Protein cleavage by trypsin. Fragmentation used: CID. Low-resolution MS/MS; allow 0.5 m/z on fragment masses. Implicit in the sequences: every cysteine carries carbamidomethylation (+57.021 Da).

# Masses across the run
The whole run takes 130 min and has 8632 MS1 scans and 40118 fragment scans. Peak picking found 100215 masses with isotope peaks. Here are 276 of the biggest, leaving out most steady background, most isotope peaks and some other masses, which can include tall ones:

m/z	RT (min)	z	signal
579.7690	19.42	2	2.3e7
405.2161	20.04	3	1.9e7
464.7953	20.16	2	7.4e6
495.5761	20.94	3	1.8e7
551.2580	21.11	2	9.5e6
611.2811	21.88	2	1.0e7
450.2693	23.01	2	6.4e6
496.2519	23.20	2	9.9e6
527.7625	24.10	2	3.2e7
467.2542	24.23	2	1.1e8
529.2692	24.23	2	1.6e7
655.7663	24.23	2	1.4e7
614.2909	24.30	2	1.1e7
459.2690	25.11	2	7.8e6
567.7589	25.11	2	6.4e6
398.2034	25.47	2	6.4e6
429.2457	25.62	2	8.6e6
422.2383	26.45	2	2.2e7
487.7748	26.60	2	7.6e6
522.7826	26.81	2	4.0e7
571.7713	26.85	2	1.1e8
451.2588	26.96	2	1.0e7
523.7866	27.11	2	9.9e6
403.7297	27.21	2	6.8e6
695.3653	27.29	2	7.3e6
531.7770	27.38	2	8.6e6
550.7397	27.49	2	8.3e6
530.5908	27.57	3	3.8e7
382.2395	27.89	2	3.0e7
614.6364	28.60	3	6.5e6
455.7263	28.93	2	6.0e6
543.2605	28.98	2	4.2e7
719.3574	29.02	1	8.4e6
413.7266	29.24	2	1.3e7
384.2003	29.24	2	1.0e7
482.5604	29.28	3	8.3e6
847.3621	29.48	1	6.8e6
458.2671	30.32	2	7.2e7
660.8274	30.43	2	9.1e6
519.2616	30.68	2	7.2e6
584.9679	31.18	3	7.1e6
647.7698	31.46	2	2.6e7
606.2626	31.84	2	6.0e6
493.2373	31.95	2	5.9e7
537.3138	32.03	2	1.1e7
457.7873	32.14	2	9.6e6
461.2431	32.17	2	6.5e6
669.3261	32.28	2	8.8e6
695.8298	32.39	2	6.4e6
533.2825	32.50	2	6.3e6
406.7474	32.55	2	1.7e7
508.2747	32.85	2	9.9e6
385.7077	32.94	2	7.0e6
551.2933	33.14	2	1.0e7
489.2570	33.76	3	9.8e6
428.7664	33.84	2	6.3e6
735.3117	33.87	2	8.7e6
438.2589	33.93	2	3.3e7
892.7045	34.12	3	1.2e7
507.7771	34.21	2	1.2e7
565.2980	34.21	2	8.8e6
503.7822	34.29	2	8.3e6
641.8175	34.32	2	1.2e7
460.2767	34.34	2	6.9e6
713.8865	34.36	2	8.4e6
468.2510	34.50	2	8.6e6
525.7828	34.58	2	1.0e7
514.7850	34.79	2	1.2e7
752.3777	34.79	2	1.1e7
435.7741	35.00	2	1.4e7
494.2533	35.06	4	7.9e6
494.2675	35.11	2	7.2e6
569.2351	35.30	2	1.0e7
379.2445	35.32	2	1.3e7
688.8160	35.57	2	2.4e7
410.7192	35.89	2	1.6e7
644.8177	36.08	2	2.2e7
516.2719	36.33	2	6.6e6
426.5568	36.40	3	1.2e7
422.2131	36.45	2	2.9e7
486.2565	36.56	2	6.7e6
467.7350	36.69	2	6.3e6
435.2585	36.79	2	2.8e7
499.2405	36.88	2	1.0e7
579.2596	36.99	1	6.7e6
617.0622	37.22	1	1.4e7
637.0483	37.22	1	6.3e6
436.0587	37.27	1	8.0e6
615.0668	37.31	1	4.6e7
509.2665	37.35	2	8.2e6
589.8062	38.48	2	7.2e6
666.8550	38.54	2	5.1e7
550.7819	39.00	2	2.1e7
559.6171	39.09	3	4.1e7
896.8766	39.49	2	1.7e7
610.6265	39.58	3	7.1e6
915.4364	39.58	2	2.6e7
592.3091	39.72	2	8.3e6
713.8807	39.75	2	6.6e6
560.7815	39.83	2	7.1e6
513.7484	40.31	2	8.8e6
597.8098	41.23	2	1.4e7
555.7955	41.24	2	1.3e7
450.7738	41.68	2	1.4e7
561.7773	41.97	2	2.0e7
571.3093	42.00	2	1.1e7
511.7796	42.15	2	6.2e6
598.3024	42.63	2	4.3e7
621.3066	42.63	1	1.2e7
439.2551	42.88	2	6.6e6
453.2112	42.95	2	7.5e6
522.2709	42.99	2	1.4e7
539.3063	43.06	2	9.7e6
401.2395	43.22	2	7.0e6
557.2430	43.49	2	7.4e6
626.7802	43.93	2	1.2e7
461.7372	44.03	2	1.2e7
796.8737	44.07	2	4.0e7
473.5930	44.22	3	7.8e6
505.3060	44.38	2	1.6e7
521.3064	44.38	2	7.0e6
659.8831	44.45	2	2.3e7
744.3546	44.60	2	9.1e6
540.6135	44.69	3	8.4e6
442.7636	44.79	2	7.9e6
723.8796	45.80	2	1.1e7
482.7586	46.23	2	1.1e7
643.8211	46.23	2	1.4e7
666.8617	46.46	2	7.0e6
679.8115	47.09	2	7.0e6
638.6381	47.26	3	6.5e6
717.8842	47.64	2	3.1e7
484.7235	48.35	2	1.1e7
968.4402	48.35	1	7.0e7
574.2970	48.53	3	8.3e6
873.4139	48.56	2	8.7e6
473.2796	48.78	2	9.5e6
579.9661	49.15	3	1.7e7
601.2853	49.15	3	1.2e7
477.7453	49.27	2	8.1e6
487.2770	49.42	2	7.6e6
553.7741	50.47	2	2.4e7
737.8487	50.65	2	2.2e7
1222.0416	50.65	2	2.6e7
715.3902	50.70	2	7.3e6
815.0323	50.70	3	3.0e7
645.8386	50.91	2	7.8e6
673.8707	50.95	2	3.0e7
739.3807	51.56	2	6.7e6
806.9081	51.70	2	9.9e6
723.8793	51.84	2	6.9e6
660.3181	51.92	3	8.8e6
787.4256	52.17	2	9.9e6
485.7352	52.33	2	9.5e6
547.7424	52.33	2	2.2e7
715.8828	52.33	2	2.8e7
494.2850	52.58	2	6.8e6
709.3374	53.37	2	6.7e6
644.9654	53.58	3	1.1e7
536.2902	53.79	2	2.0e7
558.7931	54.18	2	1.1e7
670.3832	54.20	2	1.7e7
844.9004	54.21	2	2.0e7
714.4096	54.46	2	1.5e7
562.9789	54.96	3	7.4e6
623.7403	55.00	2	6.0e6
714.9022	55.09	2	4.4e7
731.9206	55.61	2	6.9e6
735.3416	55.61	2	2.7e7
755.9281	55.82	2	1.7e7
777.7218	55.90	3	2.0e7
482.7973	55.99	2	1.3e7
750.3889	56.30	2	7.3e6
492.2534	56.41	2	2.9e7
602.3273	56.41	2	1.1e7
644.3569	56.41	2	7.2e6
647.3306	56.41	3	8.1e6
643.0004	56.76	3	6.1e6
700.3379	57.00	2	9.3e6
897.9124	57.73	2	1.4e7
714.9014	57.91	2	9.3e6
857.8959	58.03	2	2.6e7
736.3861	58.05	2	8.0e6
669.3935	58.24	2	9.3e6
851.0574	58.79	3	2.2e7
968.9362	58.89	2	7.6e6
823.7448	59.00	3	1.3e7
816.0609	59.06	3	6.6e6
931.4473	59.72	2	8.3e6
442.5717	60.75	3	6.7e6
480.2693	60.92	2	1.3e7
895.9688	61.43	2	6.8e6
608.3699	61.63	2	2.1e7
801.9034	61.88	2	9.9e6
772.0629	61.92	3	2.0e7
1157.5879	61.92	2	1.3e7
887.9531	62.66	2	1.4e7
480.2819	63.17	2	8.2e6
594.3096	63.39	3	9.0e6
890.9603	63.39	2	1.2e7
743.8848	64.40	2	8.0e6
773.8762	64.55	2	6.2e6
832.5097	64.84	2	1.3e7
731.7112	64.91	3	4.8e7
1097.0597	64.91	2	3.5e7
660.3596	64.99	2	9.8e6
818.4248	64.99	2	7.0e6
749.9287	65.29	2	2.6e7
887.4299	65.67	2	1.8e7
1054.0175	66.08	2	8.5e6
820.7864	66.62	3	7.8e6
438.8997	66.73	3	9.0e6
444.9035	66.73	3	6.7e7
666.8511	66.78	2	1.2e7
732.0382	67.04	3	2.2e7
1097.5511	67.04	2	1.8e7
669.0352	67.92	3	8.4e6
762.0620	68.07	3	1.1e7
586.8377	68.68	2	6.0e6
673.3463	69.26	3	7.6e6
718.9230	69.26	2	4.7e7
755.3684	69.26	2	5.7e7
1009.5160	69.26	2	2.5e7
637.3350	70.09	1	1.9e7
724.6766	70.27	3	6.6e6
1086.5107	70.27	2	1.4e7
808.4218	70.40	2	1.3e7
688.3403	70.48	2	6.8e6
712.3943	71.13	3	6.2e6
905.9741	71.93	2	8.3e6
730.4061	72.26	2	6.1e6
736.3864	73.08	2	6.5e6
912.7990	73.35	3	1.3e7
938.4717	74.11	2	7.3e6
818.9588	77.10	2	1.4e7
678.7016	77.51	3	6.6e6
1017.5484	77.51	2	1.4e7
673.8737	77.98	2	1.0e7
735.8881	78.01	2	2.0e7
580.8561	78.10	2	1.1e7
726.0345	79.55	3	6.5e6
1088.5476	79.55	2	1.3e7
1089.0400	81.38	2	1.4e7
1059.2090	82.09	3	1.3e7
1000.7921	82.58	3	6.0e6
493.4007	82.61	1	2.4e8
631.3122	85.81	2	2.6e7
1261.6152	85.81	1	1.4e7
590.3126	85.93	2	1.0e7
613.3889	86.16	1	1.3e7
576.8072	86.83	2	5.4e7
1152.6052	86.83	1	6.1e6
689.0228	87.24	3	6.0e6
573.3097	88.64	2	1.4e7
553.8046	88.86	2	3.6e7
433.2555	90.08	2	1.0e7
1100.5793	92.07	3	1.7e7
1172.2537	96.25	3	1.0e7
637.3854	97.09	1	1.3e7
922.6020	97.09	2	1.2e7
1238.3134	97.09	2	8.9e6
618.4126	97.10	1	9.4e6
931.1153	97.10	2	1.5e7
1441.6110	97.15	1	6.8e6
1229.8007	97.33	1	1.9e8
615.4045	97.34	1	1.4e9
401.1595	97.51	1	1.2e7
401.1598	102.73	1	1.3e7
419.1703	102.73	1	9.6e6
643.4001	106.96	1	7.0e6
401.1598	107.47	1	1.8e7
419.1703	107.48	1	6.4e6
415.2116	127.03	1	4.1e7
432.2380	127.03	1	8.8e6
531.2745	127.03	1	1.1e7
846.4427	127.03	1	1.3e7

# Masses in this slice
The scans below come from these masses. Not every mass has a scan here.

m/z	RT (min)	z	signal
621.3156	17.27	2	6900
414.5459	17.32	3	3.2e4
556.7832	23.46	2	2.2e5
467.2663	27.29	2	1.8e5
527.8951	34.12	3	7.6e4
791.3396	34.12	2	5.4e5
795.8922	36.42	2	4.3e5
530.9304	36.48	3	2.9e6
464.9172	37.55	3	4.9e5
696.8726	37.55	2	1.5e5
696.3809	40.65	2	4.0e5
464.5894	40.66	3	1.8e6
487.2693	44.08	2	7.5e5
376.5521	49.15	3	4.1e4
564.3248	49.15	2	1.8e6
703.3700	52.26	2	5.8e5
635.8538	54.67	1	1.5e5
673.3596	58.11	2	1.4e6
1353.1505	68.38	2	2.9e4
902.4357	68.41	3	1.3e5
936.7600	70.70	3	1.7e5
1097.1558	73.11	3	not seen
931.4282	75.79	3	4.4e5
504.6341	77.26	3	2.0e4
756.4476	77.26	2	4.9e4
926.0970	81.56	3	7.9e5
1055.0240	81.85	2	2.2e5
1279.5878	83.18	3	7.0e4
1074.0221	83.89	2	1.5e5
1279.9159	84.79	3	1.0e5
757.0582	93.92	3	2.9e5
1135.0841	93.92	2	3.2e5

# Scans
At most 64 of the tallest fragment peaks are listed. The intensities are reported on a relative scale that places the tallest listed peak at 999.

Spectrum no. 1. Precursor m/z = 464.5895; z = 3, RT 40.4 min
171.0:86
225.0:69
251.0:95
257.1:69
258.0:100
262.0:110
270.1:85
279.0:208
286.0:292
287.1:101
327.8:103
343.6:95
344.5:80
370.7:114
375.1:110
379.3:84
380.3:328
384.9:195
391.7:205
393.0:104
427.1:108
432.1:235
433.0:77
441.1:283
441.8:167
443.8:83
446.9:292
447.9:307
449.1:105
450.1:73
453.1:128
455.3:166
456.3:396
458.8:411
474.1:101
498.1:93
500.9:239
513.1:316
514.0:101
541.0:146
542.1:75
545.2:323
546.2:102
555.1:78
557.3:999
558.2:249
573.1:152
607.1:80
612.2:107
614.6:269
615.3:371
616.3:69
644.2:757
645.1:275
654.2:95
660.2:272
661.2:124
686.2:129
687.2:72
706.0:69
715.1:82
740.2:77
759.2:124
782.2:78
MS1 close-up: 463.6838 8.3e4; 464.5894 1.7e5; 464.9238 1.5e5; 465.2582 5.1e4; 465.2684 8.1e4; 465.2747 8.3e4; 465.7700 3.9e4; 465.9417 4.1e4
Rank 1: YDLNTVINSKPK
Probability correct: 90%
Annotation:
ion	m/z
a2	251.0
b2	279.0
y6++	343.6
y7++	393.0
y8++	443.8
precursor-H2O+++	458.8
y9++	500.9
y5-H2O	555.1
y10++	557.3
y5	573.1
b5	607.1
y11++	615.3
y6	686.2
y6 13C	687.2
b6	706.0

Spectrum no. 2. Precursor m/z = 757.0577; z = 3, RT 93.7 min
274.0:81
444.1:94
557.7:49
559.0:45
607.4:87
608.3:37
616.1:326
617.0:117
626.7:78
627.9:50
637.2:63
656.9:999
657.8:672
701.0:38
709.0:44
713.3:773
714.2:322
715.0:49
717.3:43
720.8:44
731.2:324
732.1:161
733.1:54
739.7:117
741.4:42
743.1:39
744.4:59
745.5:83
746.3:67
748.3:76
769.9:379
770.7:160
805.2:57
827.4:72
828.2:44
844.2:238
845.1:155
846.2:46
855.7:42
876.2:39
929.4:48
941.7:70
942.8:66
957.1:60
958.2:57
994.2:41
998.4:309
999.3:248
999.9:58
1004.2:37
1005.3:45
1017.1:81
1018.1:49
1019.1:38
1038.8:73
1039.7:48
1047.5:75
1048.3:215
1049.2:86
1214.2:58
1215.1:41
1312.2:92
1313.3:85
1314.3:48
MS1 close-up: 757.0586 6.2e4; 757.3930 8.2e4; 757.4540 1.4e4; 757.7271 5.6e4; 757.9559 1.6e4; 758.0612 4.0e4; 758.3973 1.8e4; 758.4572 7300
Rank 1: M(+15.99)PTFFETFPVVLIDGDGIVR
Probability correct: 90%
Annotation:
ion	m/z
y2	274.0
y4	444.1
y5	559.0
b10++	607.4
y6	616.1
y6 13C	617.0
y12++	626.7
b11++	656.9
b12++	713.3
y7	731.2
y7 13C	732.1
b13++	769.9
y8	844.2
y8 13C	845.1
b15++	855.7
b17++	941.7
b18++	998.4
b8	1017.1
b8 13C	1018.1
b19-H2O++	1038.8
b19++	1048.3
b11	1312.2
b11 13C	1313.3

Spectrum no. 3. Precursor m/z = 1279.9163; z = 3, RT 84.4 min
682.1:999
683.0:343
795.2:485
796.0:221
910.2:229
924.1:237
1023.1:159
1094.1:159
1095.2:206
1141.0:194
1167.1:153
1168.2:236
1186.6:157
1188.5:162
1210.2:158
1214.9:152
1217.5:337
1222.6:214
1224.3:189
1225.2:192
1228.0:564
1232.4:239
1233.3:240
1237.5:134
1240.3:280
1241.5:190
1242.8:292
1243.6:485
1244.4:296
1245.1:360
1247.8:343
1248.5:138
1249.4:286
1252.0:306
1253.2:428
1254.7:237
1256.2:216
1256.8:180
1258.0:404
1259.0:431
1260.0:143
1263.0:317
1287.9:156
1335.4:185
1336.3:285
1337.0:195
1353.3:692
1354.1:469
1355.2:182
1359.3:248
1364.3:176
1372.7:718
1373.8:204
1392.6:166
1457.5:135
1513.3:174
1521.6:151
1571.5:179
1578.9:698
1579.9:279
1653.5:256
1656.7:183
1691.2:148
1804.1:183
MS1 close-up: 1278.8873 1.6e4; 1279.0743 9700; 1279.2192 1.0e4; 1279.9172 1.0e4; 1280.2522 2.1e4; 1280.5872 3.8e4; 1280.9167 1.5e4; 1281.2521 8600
Rank 1: LIGPN(+0.98)GEENEIDAPDDSYILDSAENAGLELPYSCR
Probability correct: 45%
Not ruled out: LIGPNGEEN(+0.98)EIDAPDDSYILDSAENAGLELPYSCR (5%)
Annotation (top candidate):
ion	m/z
y5 or b7	682.1
y6	795.2
y22++	1242.8
b13-H2O	1335.4
b25++	1337.0
b26++	1372.7
y25++	1392.6
b28++ or y26++	1457.5
b30++ or y28++	1578.9

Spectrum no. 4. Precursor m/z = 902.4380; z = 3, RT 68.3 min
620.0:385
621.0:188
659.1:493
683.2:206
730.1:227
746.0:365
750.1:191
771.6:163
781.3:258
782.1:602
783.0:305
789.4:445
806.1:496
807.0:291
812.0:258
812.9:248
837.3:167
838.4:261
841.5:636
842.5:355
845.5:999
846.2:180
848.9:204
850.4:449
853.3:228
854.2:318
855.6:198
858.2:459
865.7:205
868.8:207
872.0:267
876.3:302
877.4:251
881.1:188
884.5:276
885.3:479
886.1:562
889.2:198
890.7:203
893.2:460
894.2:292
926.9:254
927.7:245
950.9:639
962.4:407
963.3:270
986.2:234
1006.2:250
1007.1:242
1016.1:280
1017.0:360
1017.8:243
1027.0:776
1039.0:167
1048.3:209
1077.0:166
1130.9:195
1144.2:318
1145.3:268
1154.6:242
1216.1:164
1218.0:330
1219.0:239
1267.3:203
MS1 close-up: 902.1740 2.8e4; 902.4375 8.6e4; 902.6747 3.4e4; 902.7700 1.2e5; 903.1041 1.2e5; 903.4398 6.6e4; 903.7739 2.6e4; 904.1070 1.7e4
Rank 1: GVNPDEAVAYGAAVQGSILSGEGGEETK
Probability correct: 90%
Annotation:
ion	m/z
y6	620.0
y6 13C	621.0
b7	683.2
y15++	746.0
b16++	750.1
y16++	781.3
b8	782.1
b8 13C	783.0
y8	806.1
y8 13C	807.0
y18++	845.5
b18++	850.4
y9	893.2
y9 13C	894.2
y19++	926.9
b20++	950.9
y20++	962.4
y10	1006.2
b12	1144.2
b12 13C	1145.3
y25++	1218.0

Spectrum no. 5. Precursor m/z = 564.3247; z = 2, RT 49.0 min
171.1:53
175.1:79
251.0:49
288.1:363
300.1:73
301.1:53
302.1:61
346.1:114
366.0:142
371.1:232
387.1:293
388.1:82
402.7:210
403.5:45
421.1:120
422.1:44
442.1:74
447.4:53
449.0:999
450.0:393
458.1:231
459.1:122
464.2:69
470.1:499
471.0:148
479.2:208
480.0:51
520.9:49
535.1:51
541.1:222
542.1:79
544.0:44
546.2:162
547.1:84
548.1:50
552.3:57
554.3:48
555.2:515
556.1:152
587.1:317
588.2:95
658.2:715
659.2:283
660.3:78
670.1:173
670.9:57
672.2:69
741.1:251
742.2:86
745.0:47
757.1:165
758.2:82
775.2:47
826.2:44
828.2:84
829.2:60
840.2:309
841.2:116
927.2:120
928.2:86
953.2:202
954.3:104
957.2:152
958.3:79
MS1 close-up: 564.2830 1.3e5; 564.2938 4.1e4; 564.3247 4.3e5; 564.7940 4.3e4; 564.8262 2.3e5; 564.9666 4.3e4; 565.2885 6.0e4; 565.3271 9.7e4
Rank 1: AVEAVAEAVLR
Probability correct: 99%
Annotation:
ion	m/z
y1	175.1
y2	288.1
b3	300.1
b4	371.1
y3	387.1
y3 13C	388.1
a5	442.1
y4	458.1
b5	470.1
b5 13C	471.0
y9++	479.2
b6	541.1
b6 13C	542.1
precursor-H2O++	555.2
y5	587.1
y5 13C	588.2
y6	658.2
y6 13C	659.2
b7	670.1
b7 13C	670.9
b8	741.1
b8 13C	742.2
y7	757.1
y7 13C	758.2
y8	828.2
b9	840.2
b9 13C	841.2
b10	953.2
b10 13C	954.3
y9	957.2
y9 13C	958.3

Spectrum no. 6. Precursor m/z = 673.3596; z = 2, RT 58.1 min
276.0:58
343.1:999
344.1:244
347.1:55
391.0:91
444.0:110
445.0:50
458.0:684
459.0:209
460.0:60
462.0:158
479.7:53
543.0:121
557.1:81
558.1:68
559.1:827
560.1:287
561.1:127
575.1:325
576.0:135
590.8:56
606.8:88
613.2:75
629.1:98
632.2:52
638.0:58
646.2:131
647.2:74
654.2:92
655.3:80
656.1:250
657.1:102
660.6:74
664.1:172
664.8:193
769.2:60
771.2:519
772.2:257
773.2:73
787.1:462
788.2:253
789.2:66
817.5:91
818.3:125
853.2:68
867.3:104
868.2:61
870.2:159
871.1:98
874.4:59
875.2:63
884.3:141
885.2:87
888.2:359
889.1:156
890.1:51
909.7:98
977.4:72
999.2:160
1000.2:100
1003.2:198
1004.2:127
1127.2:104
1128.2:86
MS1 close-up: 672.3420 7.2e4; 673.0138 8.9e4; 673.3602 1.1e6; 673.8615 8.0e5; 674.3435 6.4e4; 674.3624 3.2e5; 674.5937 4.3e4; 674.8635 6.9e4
Rank 1: AFGADLVLTDPAR
Probability correct: 99%
Annotation:
ion	m/z
b3	276.0
y3	343.1
b4	347.1
b5-H2O	444.0
y4	458.0
y4 13C	459.0
b5	462.0
b6-H2O	557.1
y5	559.1
y5 13C	560.1
b6	575.1
b6 13C	576.0
y6-H2O	654.2
b7-H2O	656.1
b7-H2O 13C	657.1
precursor-H2O++	664.1
b8-H2O	769.2
y7	771.2
y7 13C	772.2
b8	787.1
b8 13C	788.2
y8-NH3	867.3
y8-NH3 13C	868.2
b9-H2O	870.2
b9-H2O 13C	871.1
y8	884.3
y8 13C	885.2
b9	888.2
b9 13C	889.1
y9	999.2
y9 13C	1000.2
b10	1003.2
b10 13C	1004.2
y11	1127.2
y11 13C	1128.2

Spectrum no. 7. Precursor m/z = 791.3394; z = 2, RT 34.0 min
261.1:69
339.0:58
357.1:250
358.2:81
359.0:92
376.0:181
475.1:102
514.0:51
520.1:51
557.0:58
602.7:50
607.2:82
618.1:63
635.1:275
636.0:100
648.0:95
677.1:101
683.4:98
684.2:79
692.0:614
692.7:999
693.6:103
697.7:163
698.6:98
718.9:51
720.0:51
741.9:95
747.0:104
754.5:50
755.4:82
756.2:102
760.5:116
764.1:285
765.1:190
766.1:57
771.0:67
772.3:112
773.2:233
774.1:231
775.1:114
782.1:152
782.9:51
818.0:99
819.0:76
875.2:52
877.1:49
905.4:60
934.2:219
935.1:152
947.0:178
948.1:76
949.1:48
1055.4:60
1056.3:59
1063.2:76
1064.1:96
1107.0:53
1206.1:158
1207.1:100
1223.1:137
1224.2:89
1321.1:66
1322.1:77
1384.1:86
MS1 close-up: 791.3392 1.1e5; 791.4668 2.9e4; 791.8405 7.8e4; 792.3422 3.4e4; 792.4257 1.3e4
Rank 1: VVCCEGLECVDNK
Probability correct: 99%
Annotation:
ion	m/z
y2	261.1
b3	359.0
y3	376.0
y4	475.1
y5-NH3	618.1
y5	635.1
y5 13C	636.0
b5	648.0
a6	677.1
y11++	692.7
y12++	741.9
y6	764.1
precursor-H2O++	782.1
b7	818.0
y7	877.1
y8	934.2
y8 13C	935.1
b8	947.0
b8 13C	948.1
y9	1063.2
b9	1107.0
b10 or y10-NH3	1206.1
y10	1223.1
y10 13C	1224.2
b11	1321.1

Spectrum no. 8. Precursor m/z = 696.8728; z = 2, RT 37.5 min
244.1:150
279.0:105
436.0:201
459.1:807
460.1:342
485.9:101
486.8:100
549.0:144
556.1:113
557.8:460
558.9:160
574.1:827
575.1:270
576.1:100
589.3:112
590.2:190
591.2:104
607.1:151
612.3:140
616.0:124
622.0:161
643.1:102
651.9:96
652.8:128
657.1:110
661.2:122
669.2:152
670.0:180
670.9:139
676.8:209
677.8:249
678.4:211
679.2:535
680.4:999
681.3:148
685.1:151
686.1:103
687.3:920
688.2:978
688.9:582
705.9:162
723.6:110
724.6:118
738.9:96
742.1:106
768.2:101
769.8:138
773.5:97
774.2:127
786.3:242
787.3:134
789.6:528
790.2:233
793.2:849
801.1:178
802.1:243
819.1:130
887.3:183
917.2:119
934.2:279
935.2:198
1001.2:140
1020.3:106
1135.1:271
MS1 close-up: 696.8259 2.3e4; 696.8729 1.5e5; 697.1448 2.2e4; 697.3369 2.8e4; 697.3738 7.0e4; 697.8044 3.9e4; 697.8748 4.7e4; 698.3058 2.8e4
Compared with scan 1, the neutral mass is about 0.98 Da heavier. Shared peaks include that scan's b2, b5 and y10++.
Rank 1: YDLNTVIN(+0.98)SKPK
Probability correct: 95%
Annotation:
ion	m/z
y2	244.1
b2	279.0
y4	459.1
y4 13C	460.1
y5-H2O	556.1
y10++	557.8
y5	574.1
y5 13C	575.1
b5-NH3	590.2
b5	607.1
y6-H2O	669.2
y6	687.3
y7	786.3
y7 13C	787.3
b7-H2O	801.1
b7	819.1
y8	887.3
b8-NH3	917.2
b8	934.2
b8 13C	935.2
y9	1001.2

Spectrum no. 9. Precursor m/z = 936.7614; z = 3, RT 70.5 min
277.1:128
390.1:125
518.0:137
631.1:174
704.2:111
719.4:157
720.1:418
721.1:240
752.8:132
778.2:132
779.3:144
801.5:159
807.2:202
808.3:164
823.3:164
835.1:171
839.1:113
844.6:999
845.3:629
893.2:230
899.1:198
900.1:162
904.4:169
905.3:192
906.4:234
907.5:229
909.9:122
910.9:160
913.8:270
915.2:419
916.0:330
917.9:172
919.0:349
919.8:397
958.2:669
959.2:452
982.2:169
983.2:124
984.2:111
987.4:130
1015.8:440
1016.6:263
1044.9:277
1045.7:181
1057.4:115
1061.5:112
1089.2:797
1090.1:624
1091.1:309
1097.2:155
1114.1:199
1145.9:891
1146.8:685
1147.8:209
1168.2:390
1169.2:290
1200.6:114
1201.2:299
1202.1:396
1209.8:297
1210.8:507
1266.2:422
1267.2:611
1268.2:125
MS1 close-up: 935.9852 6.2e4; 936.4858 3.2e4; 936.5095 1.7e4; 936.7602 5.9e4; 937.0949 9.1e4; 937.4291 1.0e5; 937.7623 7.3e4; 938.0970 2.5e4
Rank 1: LYIQIM(+15.99)DPADEDKYDFDPLDM(+15.99)TK
Probability correct: 99%
Annotation:
ion	m/z
b2	277.1
y6	720.1
y6 13C	721.1
y12++	752.8
y20+++	807.2
y15++	909.9
b15++	913.8
y16++	958.2
b16++	987.4
y17++	1015.8
b17++	1044.9
b9	1061.5
y18++	1089.2
y19++	1145.9

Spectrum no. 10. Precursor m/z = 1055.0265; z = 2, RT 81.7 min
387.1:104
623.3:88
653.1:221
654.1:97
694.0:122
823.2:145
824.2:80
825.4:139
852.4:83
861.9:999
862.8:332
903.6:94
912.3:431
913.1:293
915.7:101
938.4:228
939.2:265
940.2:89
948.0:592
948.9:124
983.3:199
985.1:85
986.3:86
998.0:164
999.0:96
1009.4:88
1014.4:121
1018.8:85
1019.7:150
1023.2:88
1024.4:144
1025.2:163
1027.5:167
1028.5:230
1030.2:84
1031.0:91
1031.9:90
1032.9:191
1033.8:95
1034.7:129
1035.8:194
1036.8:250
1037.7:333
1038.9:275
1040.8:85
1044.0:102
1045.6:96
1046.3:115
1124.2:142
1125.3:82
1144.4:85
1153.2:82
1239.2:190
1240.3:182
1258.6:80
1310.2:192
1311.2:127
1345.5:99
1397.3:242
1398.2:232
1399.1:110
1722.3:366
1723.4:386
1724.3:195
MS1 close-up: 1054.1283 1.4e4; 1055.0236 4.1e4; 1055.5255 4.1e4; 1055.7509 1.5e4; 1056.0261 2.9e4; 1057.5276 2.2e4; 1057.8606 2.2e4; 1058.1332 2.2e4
Rank 1: TIATPDLSADWDGIYETLK
Probability correct: 99%
Annotation:
ion	m/z
b4	387.1
y5	653.1
y5 13C	654.1
b7-H2O	694.0
y7	823.2
y7 13C	824.2
y15++	861.9
y16++	912.3
y17++	948.0
b10	985.1
precursor-H2O++	1045.6
y9	1124.2
y9 13C	1125.3
b11-H2O	1153.2
y10	1239.2
y10 13C	1240.3
y11	1310.2
y11 13C	1311.2
y12	1397.3
y12 13C	1398.2
y15	1722.3
y15 13C	1723.4

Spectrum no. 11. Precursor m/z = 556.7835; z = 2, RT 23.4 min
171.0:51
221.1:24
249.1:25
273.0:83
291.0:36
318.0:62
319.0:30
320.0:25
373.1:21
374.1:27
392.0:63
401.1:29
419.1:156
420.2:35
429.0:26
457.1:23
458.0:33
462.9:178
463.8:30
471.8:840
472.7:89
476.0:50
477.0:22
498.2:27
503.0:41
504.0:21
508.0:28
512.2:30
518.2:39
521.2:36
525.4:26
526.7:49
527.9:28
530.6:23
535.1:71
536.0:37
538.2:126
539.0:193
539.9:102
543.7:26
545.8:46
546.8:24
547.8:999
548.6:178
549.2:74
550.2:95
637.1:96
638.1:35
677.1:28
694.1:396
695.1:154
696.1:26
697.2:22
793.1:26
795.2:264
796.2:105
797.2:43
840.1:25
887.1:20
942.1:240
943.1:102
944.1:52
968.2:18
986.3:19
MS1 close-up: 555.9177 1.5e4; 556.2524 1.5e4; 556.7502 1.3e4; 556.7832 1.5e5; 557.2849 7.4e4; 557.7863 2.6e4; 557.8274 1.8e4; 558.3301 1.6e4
Rank 1: VAFTGSSATGSK
Probability correct: 99%
Annotation:
ion	m/z
b2	171.0
y3-H2O	273.0
y3	291.0
b3	318.0
y4-H2O	374.1
y4	392.0
b4-H2O	401.1
b4	419.1
b4 13C	420.2
b5-H2O	458.0
y5	462.9
y5 13C	463.8
y10++	471.8
b5	476.0
precursor-H2O++	547.8
y6	550.2
y7	637.1
y7 13C	638.1
y8-NH3	677.1
y8	694.1
y8 13C	695.1
y9	795.2
y9 13C	796.2
y10	942.1
y10 13C	943.1

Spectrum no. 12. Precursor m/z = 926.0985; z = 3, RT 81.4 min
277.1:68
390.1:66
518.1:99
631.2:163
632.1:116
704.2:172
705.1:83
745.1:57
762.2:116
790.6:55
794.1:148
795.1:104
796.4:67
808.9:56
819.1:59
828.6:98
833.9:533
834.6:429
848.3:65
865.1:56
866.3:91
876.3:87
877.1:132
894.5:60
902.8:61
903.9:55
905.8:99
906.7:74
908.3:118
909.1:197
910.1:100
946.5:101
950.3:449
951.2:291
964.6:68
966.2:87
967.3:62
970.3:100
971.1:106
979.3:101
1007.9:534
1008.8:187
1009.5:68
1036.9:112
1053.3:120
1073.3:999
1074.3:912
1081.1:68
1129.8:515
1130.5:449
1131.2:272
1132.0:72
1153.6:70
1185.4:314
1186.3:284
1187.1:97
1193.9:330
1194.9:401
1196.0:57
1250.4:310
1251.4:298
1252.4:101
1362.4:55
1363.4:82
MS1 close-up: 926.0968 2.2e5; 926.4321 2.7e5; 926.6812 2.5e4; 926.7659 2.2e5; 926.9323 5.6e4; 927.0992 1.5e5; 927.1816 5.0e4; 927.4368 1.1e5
Against scan 9, the neutral mass is about 31.99 Da lighter. The peaks in common include that scan's b2. Moved by the same mass, divided by the ion's charge: scan 9's y18++ to 1073.3, y19++ to 1129.8, y20+++ to 796.4.
Rank 1: LYIQIMDPADEDKYDFDPLDMTK
Probability correct: 99%
Annotation:
ion	m/z
b2	277.1
b3	390.1
b4	518.1
b5	631.2
y6	704.2
y6 13C	705.1
b6-NH3	745.1
b6	762.2
y20+++	796.4
y13++	808.9
y7	819.1
y21+++	833.9
b14++	848.3
y14++	866.3
b7	877.1
b15++	905.8
y16++	950.3
y8	966.2
y8 13C	967.3
b16-H2O++	970.3
b16++	979.3
y17++	1007.9
b17++	1036.9
y18++	1073.3
y19++	1129.8
y20++	1193.9
y21++	1250.4

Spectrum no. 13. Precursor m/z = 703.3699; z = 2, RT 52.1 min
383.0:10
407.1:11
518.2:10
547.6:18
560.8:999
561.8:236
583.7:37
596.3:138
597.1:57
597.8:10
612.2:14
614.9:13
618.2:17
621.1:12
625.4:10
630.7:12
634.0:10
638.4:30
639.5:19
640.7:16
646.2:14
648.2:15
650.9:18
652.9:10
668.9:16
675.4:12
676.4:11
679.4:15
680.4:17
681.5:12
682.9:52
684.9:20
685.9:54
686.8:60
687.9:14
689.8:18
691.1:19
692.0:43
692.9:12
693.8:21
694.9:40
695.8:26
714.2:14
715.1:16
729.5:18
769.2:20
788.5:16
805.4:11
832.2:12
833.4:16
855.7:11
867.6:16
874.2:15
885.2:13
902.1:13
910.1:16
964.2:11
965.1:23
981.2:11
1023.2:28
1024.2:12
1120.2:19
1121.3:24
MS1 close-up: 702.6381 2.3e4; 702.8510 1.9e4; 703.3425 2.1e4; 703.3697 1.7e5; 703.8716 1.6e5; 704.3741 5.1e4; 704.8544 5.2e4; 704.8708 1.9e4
Rank 1: DVAPPPDPLLSER
Probability correct: 50%
Annotation:
ion	m/z
y10++	560.8
y11++	596.3
b7	692.0
b7 13C	692.9
y9	1023.2
y9 13C	1024.2

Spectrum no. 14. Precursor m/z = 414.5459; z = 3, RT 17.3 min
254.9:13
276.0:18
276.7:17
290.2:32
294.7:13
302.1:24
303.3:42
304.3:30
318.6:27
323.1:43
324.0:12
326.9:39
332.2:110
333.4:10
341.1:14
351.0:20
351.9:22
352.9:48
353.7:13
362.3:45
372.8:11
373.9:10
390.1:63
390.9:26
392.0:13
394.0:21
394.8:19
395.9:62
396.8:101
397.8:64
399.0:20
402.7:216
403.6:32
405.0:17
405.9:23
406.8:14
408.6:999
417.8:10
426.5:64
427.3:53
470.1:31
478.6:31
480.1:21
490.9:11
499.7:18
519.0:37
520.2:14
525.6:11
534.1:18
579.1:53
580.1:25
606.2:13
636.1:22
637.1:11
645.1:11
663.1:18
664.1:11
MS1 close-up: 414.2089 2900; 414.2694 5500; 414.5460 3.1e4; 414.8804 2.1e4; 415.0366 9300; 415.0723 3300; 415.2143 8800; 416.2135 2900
Rank 1: AHISAVGSESQR
Probability correct: 95%
Annotation:
ion	m/z
y6++	332.2
y3	390.1
precursor-H2O+++	408.6
b10++	470.1
b5	480.1
y4	519.0
y4 13C	520.2
b6	579.1
b6 13C	580.1
b7	636.1
b7 13C	637.1

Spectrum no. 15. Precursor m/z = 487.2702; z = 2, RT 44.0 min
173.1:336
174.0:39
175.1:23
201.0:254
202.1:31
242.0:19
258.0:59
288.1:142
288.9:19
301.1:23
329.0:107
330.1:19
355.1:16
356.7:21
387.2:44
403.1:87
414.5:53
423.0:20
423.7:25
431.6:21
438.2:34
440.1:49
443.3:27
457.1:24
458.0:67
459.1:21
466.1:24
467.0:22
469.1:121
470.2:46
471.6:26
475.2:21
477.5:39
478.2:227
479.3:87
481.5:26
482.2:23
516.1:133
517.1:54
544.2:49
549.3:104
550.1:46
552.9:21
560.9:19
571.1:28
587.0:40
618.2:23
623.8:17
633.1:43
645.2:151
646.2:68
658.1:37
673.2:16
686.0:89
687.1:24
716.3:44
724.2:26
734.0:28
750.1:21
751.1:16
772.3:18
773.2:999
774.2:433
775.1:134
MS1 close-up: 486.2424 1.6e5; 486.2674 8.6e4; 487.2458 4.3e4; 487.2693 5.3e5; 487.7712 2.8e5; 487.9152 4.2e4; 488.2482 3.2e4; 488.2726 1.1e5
Rank 1: SIGAELDLR
Probability correct: 99%
Annotation:
ion	m/z
a2	173.1
b2	201.0
b3	258.0
y2	288.1
b4	329.0
y3	403.1
b5-H2O	440.1
b5	458.0
b5 13C	459.1
precursor-H2O++	478.2
y4	516.1
y4 13C	517.1
b6	571.1
y5	645.2
y5 13C	646.2
a7	658.1
b7	686.0
b7 13C	687.1
y6	716.3
y7	773.2
y7 13C	774.2

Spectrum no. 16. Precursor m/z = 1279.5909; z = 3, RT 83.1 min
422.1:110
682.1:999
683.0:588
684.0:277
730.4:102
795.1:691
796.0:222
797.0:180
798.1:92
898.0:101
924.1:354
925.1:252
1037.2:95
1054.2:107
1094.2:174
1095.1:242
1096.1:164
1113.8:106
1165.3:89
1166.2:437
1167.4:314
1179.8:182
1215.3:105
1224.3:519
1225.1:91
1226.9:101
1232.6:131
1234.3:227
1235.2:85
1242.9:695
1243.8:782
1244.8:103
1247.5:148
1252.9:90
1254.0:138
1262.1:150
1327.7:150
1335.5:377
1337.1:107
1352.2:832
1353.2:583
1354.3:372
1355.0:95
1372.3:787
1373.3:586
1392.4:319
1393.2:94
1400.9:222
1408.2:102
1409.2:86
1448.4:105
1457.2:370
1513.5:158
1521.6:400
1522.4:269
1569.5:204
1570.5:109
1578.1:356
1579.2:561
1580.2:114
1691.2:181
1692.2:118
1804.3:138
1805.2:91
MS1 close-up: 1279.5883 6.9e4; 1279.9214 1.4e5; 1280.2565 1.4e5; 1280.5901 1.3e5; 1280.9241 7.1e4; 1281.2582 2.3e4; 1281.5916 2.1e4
Rank 1: LIGPNGEENEIDAPDDSYILDSAENAGLELPYSCR
Probability correct: 90%
Annotation:
ion	m/z
y5	682.1
y6	795.1
y6 13C	796.0
y7 or b9	924.1
y8	1037.2
y9	1094.2
y10	1165.3
b11	1166.2
b11 13C	1167.4
b22++	1179.8
b23++	1215.3
y22-NH3++ or y22-H2O++	1234.3
y22++	1242.9
b26++	1372.3
y25++	1392.4
b27++	1400.9
y12	1408.2
y12 13C	1409.2
y26++ or b28++	1457.2
b29++	1521.6
b30++	1578.1

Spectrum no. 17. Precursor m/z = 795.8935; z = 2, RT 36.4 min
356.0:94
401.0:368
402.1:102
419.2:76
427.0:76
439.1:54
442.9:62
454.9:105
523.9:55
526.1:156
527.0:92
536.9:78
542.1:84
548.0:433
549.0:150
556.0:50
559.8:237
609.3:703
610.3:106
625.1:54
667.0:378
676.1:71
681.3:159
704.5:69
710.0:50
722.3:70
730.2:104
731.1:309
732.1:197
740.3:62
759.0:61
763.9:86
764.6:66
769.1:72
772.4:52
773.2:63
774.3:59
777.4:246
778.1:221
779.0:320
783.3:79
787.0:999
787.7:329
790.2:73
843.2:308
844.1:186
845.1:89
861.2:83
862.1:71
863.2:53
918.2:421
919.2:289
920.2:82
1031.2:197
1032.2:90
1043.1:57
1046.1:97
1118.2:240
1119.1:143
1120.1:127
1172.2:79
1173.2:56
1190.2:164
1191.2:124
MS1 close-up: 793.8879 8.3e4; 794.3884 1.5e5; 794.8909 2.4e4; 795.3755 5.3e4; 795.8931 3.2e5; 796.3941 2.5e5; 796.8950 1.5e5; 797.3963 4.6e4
Rank 1: EEDVSLGANKFPER
Probability correct: 99%
Annotation:
ion	m/z
b3-H2O	356.0
y3	401.0
y3 13C	402.1
b4-H2O	454.9
y4	548.0
y4 13C	549.0
b5	559.8
y11++	609.3
y12++	667.0
y5	676.1
b7	730.2
y13++	731.1
precursor-H2O++	787.0
y6	790.2
y7	861.2
y8	918.2
y8 13C	919.2
y9	1031.2
y9 13C	1032.2
b10	1043.1
y10	1118.2
y10 13C	1119.1
b11-H2O	1172.2
b11	1190.2
b11 13C	1191.2

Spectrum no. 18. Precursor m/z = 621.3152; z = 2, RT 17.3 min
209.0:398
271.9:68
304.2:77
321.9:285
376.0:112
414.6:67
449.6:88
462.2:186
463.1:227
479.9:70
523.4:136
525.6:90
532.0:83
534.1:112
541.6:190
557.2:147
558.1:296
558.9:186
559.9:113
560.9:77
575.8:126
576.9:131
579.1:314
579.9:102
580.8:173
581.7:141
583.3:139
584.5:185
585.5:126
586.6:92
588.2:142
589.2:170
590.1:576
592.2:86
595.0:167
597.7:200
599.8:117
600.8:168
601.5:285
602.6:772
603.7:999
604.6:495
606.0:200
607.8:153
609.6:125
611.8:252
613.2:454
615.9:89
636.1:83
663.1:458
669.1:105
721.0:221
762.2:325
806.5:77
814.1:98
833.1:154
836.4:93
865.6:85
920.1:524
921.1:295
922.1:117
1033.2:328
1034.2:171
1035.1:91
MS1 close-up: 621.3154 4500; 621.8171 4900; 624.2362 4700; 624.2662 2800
Same neutral mass as scan 14, at another charge and at about the same time. Shared peaks include that scan's b5, b6 and b7.
Rank 1: AHISAVGSESQR
Probability correct: 99%
Annotation:
ion	m/z
b2	209.0
b3	321.9
b5	479.9
b6	579.1
b6 13C	579.9
y5	606.0
precursor-NH3++	613.2
b7	636.1
y6	663.1
y7	762.2
y8	833.1
y9	920.1
y9 13C	921.1
y10	1033.2
y10 13C	1034.2

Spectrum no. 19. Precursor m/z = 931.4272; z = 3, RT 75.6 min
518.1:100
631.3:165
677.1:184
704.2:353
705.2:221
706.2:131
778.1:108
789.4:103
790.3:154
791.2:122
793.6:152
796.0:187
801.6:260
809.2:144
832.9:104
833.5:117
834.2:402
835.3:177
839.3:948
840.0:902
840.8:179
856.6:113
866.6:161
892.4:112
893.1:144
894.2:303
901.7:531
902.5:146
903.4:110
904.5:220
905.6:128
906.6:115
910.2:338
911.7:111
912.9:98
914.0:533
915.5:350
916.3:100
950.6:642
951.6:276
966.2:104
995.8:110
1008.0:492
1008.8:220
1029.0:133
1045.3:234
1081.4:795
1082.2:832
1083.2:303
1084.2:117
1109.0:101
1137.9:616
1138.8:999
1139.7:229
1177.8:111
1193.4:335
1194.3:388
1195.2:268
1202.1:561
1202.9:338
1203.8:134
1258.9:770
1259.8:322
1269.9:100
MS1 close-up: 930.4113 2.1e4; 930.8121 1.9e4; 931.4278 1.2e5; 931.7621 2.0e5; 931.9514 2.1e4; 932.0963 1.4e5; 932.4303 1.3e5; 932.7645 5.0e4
Relative to scan 9, the neutral mass is about 16.00 Da lighter. Recurring here: that scan's b15++ and b17++. Shifted by that mass, divided by the ion's charge: that scan's y6 to 704.2, y15++ to 901.7, y16++ to 950.6, y17++ to 1008.0, y19++ to 1137.9.
Rank 1: LYIQIM(+15.99)DPADEDKYDFDPLDMTK
Probability correct: 99%
Annotation:
ion	m/z
b4	518.1
b5	631.3
y6	704.2
y13++	809.2
b14++	856.6
y14++	866.6
y15++	901.7
b15++	914.0
y16++	950.6
y17++	1008.0
b17++	1045.3
y9 or y18++	1081.4
y19++	1137.9
y20++	1202.1
y21++	1258.9

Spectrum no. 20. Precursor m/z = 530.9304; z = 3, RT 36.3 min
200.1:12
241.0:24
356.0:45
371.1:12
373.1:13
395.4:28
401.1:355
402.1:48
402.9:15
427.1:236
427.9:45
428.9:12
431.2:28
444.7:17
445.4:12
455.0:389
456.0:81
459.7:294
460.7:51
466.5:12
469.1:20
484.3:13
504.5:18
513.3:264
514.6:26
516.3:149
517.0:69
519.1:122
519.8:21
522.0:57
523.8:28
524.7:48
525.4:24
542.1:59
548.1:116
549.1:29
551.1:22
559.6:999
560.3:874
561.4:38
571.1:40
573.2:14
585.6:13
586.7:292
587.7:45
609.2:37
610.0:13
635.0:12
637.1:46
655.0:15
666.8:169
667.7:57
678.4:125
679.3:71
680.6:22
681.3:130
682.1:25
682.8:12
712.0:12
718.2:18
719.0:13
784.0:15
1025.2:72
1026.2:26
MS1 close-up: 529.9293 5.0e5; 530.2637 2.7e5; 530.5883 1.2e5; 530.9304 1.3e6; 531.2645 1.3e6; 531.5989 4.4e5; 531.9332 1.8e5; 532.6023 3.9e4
The same neutral mass as scan 17, at another charge and at about the same time. The peaks in common include that scan's y3, y4, y11++ and y12++.
Rank 1: EEDVSLGANKFPER
Probability correct: 99%
Annotation:
ion	m/z
b2-H2O	241.0
b3-H2O	356.0
y3	401.1
y3 13C	402.1
y7++	431.2
b4-H2O	455.0
b4-H2O 13C	456.0
y8++	459.7
b10-H2O++	513.3
y9++	516.3
b5-H2O	542.1
y4	548.1
y4 13C	549.1
y10++	559.6
b11-H2O++	586.7
y11++	609.2
y12++	666.8

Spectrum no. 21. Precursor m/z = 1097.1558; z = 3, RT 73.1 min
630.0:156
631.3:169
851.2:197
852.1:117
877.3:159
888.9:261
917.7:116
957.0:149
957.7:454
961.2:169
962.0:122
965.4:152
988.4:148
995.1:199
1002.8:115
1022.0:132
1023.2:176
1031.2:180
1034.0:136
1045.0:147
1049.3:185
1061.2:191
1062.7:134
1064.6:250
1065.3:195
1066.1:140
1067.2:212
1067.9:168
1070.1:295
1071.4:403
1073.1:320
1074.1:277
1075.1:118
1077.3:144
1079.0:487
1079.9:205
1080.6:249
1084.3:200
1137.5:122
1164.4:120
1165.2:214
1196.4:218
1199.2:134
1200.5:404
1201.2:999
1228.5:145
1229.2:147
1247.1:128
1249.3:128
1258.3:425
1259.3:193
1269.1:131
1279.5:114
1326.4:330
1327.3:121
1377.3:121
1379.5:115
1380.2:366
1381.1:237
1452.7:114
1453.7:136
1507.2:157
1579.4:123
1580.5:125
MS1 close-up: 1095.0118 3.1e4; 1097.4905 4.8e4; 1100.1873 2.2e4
Rank 1: GPNDFGWDPIFEPDGYQQTYAEMPKEEK picked at isotope +1
Probability correct: 90%
Annotation:
ion	m/z
y14++	851.2
y16++	957.7
y17++	1022.0
y20++ or b21++	1200.5
b11-H2O	1228.5
y21++	1258.3
y23++	1379.5
b26++	1507.2

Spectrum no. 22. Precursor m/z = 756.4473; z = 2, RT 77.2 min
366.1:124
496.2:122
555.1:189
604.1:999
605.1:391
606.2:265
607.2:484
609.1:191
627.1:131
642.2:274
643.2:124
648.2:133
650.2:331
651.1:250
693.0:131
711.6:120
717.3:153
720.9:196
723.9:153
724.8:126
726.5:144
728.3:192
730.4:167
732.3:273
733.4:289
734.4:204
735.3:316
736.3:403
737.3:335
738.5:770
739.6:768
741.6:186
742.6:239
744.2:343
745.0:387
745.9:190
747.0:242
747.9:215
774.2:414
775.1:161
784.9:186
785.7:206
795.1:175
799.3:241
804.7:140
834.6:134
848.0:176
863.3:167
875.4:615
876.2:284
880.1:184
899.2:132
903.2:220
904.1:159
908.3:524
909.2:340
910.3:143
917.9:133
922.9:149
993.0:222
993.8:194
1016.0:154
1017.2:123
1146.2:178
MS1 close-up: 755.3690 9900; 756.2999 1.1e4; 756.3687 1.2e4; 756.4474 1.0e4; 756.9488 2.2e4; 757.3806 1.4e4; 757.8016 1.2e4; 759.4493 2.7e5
Rank 1: VILGLLEGLPTMQK
Probability correct: 90%
Annotation:
ion	m/z
b5	496.2
y5	604.1
y5 13C	605.1
b6	609.1
y12++	650.2
y6	717.3
b7	738.5
y7	774.2
y7 13C	775.1
b8	795.1
y8	903.2
y8 13C	904.1
b9	908.3
b9 13C	909.2

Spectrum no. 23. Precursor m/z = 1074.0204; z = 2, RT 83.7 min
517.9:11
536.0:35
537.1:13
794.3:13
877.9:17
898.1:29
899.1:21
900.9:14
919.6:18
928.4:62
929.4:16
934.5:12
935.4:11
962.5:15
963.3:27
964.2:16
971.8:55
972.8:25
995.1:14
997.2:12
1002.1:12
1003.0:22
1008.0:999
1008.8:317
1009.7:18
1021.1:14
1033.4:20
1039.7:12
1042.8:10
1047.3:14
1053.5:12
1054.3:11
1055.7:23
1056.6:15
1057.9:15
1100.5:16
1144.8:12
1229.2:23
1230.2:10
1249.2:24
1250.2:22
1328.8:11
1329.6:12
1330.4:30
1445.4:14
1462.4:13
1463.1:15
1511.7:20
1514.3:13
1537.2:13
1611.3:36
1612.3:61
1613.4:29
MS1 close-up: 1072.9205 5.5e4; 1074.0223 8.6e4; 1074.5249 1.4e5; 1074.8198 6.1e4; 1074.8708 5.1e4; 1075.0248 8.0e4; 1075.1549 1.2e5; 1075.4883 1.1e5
Rank 1: DYKEPPPAPLFEAGELTSW
Probability correct: 50%
Annotation:
ion	m/z
b4	536.0
b4 13C	537.1
b8	898.1
b8 13C	899.1
b17++	928.4
b18++	971.8
y11	1249.2
y11 13C	1250.2
y15	1611.3

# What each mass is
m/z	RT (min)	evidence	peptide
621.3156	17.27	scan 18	AHISAVGSESQR
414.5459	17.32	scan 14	AHISAVGSESQR
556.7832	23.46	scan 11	VAFTGSSATGSK
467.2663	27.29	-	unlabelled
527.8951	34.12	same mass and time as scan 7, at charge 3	VVCCEGLECVDNK
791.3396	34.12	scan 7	VVCCEGLECVDNK
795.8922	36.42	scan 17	EEDVSLGANKFPER
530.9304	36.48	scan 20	EEDVSLGANKFPER
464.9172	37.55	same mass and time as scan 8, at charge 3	YDLNTVIN(+0.98)SKPK
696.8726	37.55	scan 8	YDLNTVIN(+0.98)SKPK
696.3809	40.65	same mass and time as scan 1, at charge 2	YDLNTVINSKPK
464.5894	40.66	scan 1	YDLNTVINSKPK
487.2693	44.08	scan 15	SIGAELDLR
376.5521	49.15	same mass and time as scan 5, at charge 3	AVEAVAEAVLR
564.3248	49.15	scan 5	AVEAVAEAVLR
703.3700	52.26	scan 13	DVAPPPDPLLSER (only a guess)
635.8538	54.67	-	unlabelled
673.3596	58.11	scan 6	AFGADLVLTDPAR
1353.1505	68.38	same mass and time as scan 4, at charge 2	GVNPDEAVAYGAAVQGSILSGEGGEETK
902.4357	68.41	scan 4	GVNPDEAVAYGAAVQGSILSGEGGEETK
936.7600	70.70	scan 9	LYIQIM(+15.99)DPADEDKYDFDPLDM(+15.99)TK
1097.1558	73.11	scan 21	GPNDFGWDPIFEPDGYQQTYAEMPKEEK picked at isotope +1
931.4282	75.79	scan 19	LYIQIM(+15.99)DPADEDKYDFDPLDMTK
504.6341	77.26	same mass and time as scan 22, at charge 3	VILGLLEGLPTMQK
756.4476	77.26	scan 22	VILGLLEGLPTMQK
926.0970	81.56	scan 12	LYIQIMDPADEDKYDFDPLDMTK
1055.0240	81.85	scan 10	TIATPDLSADWDGIYETLK
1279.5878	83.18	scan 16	LIGPNGEENEIDAPDDSYILDSAENAGLELPYSCR
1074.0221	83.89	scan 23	DYKEPPPAPLFEAGELTSW (uncertain)
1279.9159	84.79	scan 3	LIGPN(+0.98)GEENEIDAPDDSYILDSAENAGLELPYSCR (only a guess)
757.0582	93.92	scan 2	M(+15.99)PTFFETFPVVLIDGDGIVR
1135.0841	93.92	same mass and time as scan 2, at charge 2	M(+15.99)PTFFETFPVVLIDGDGIVR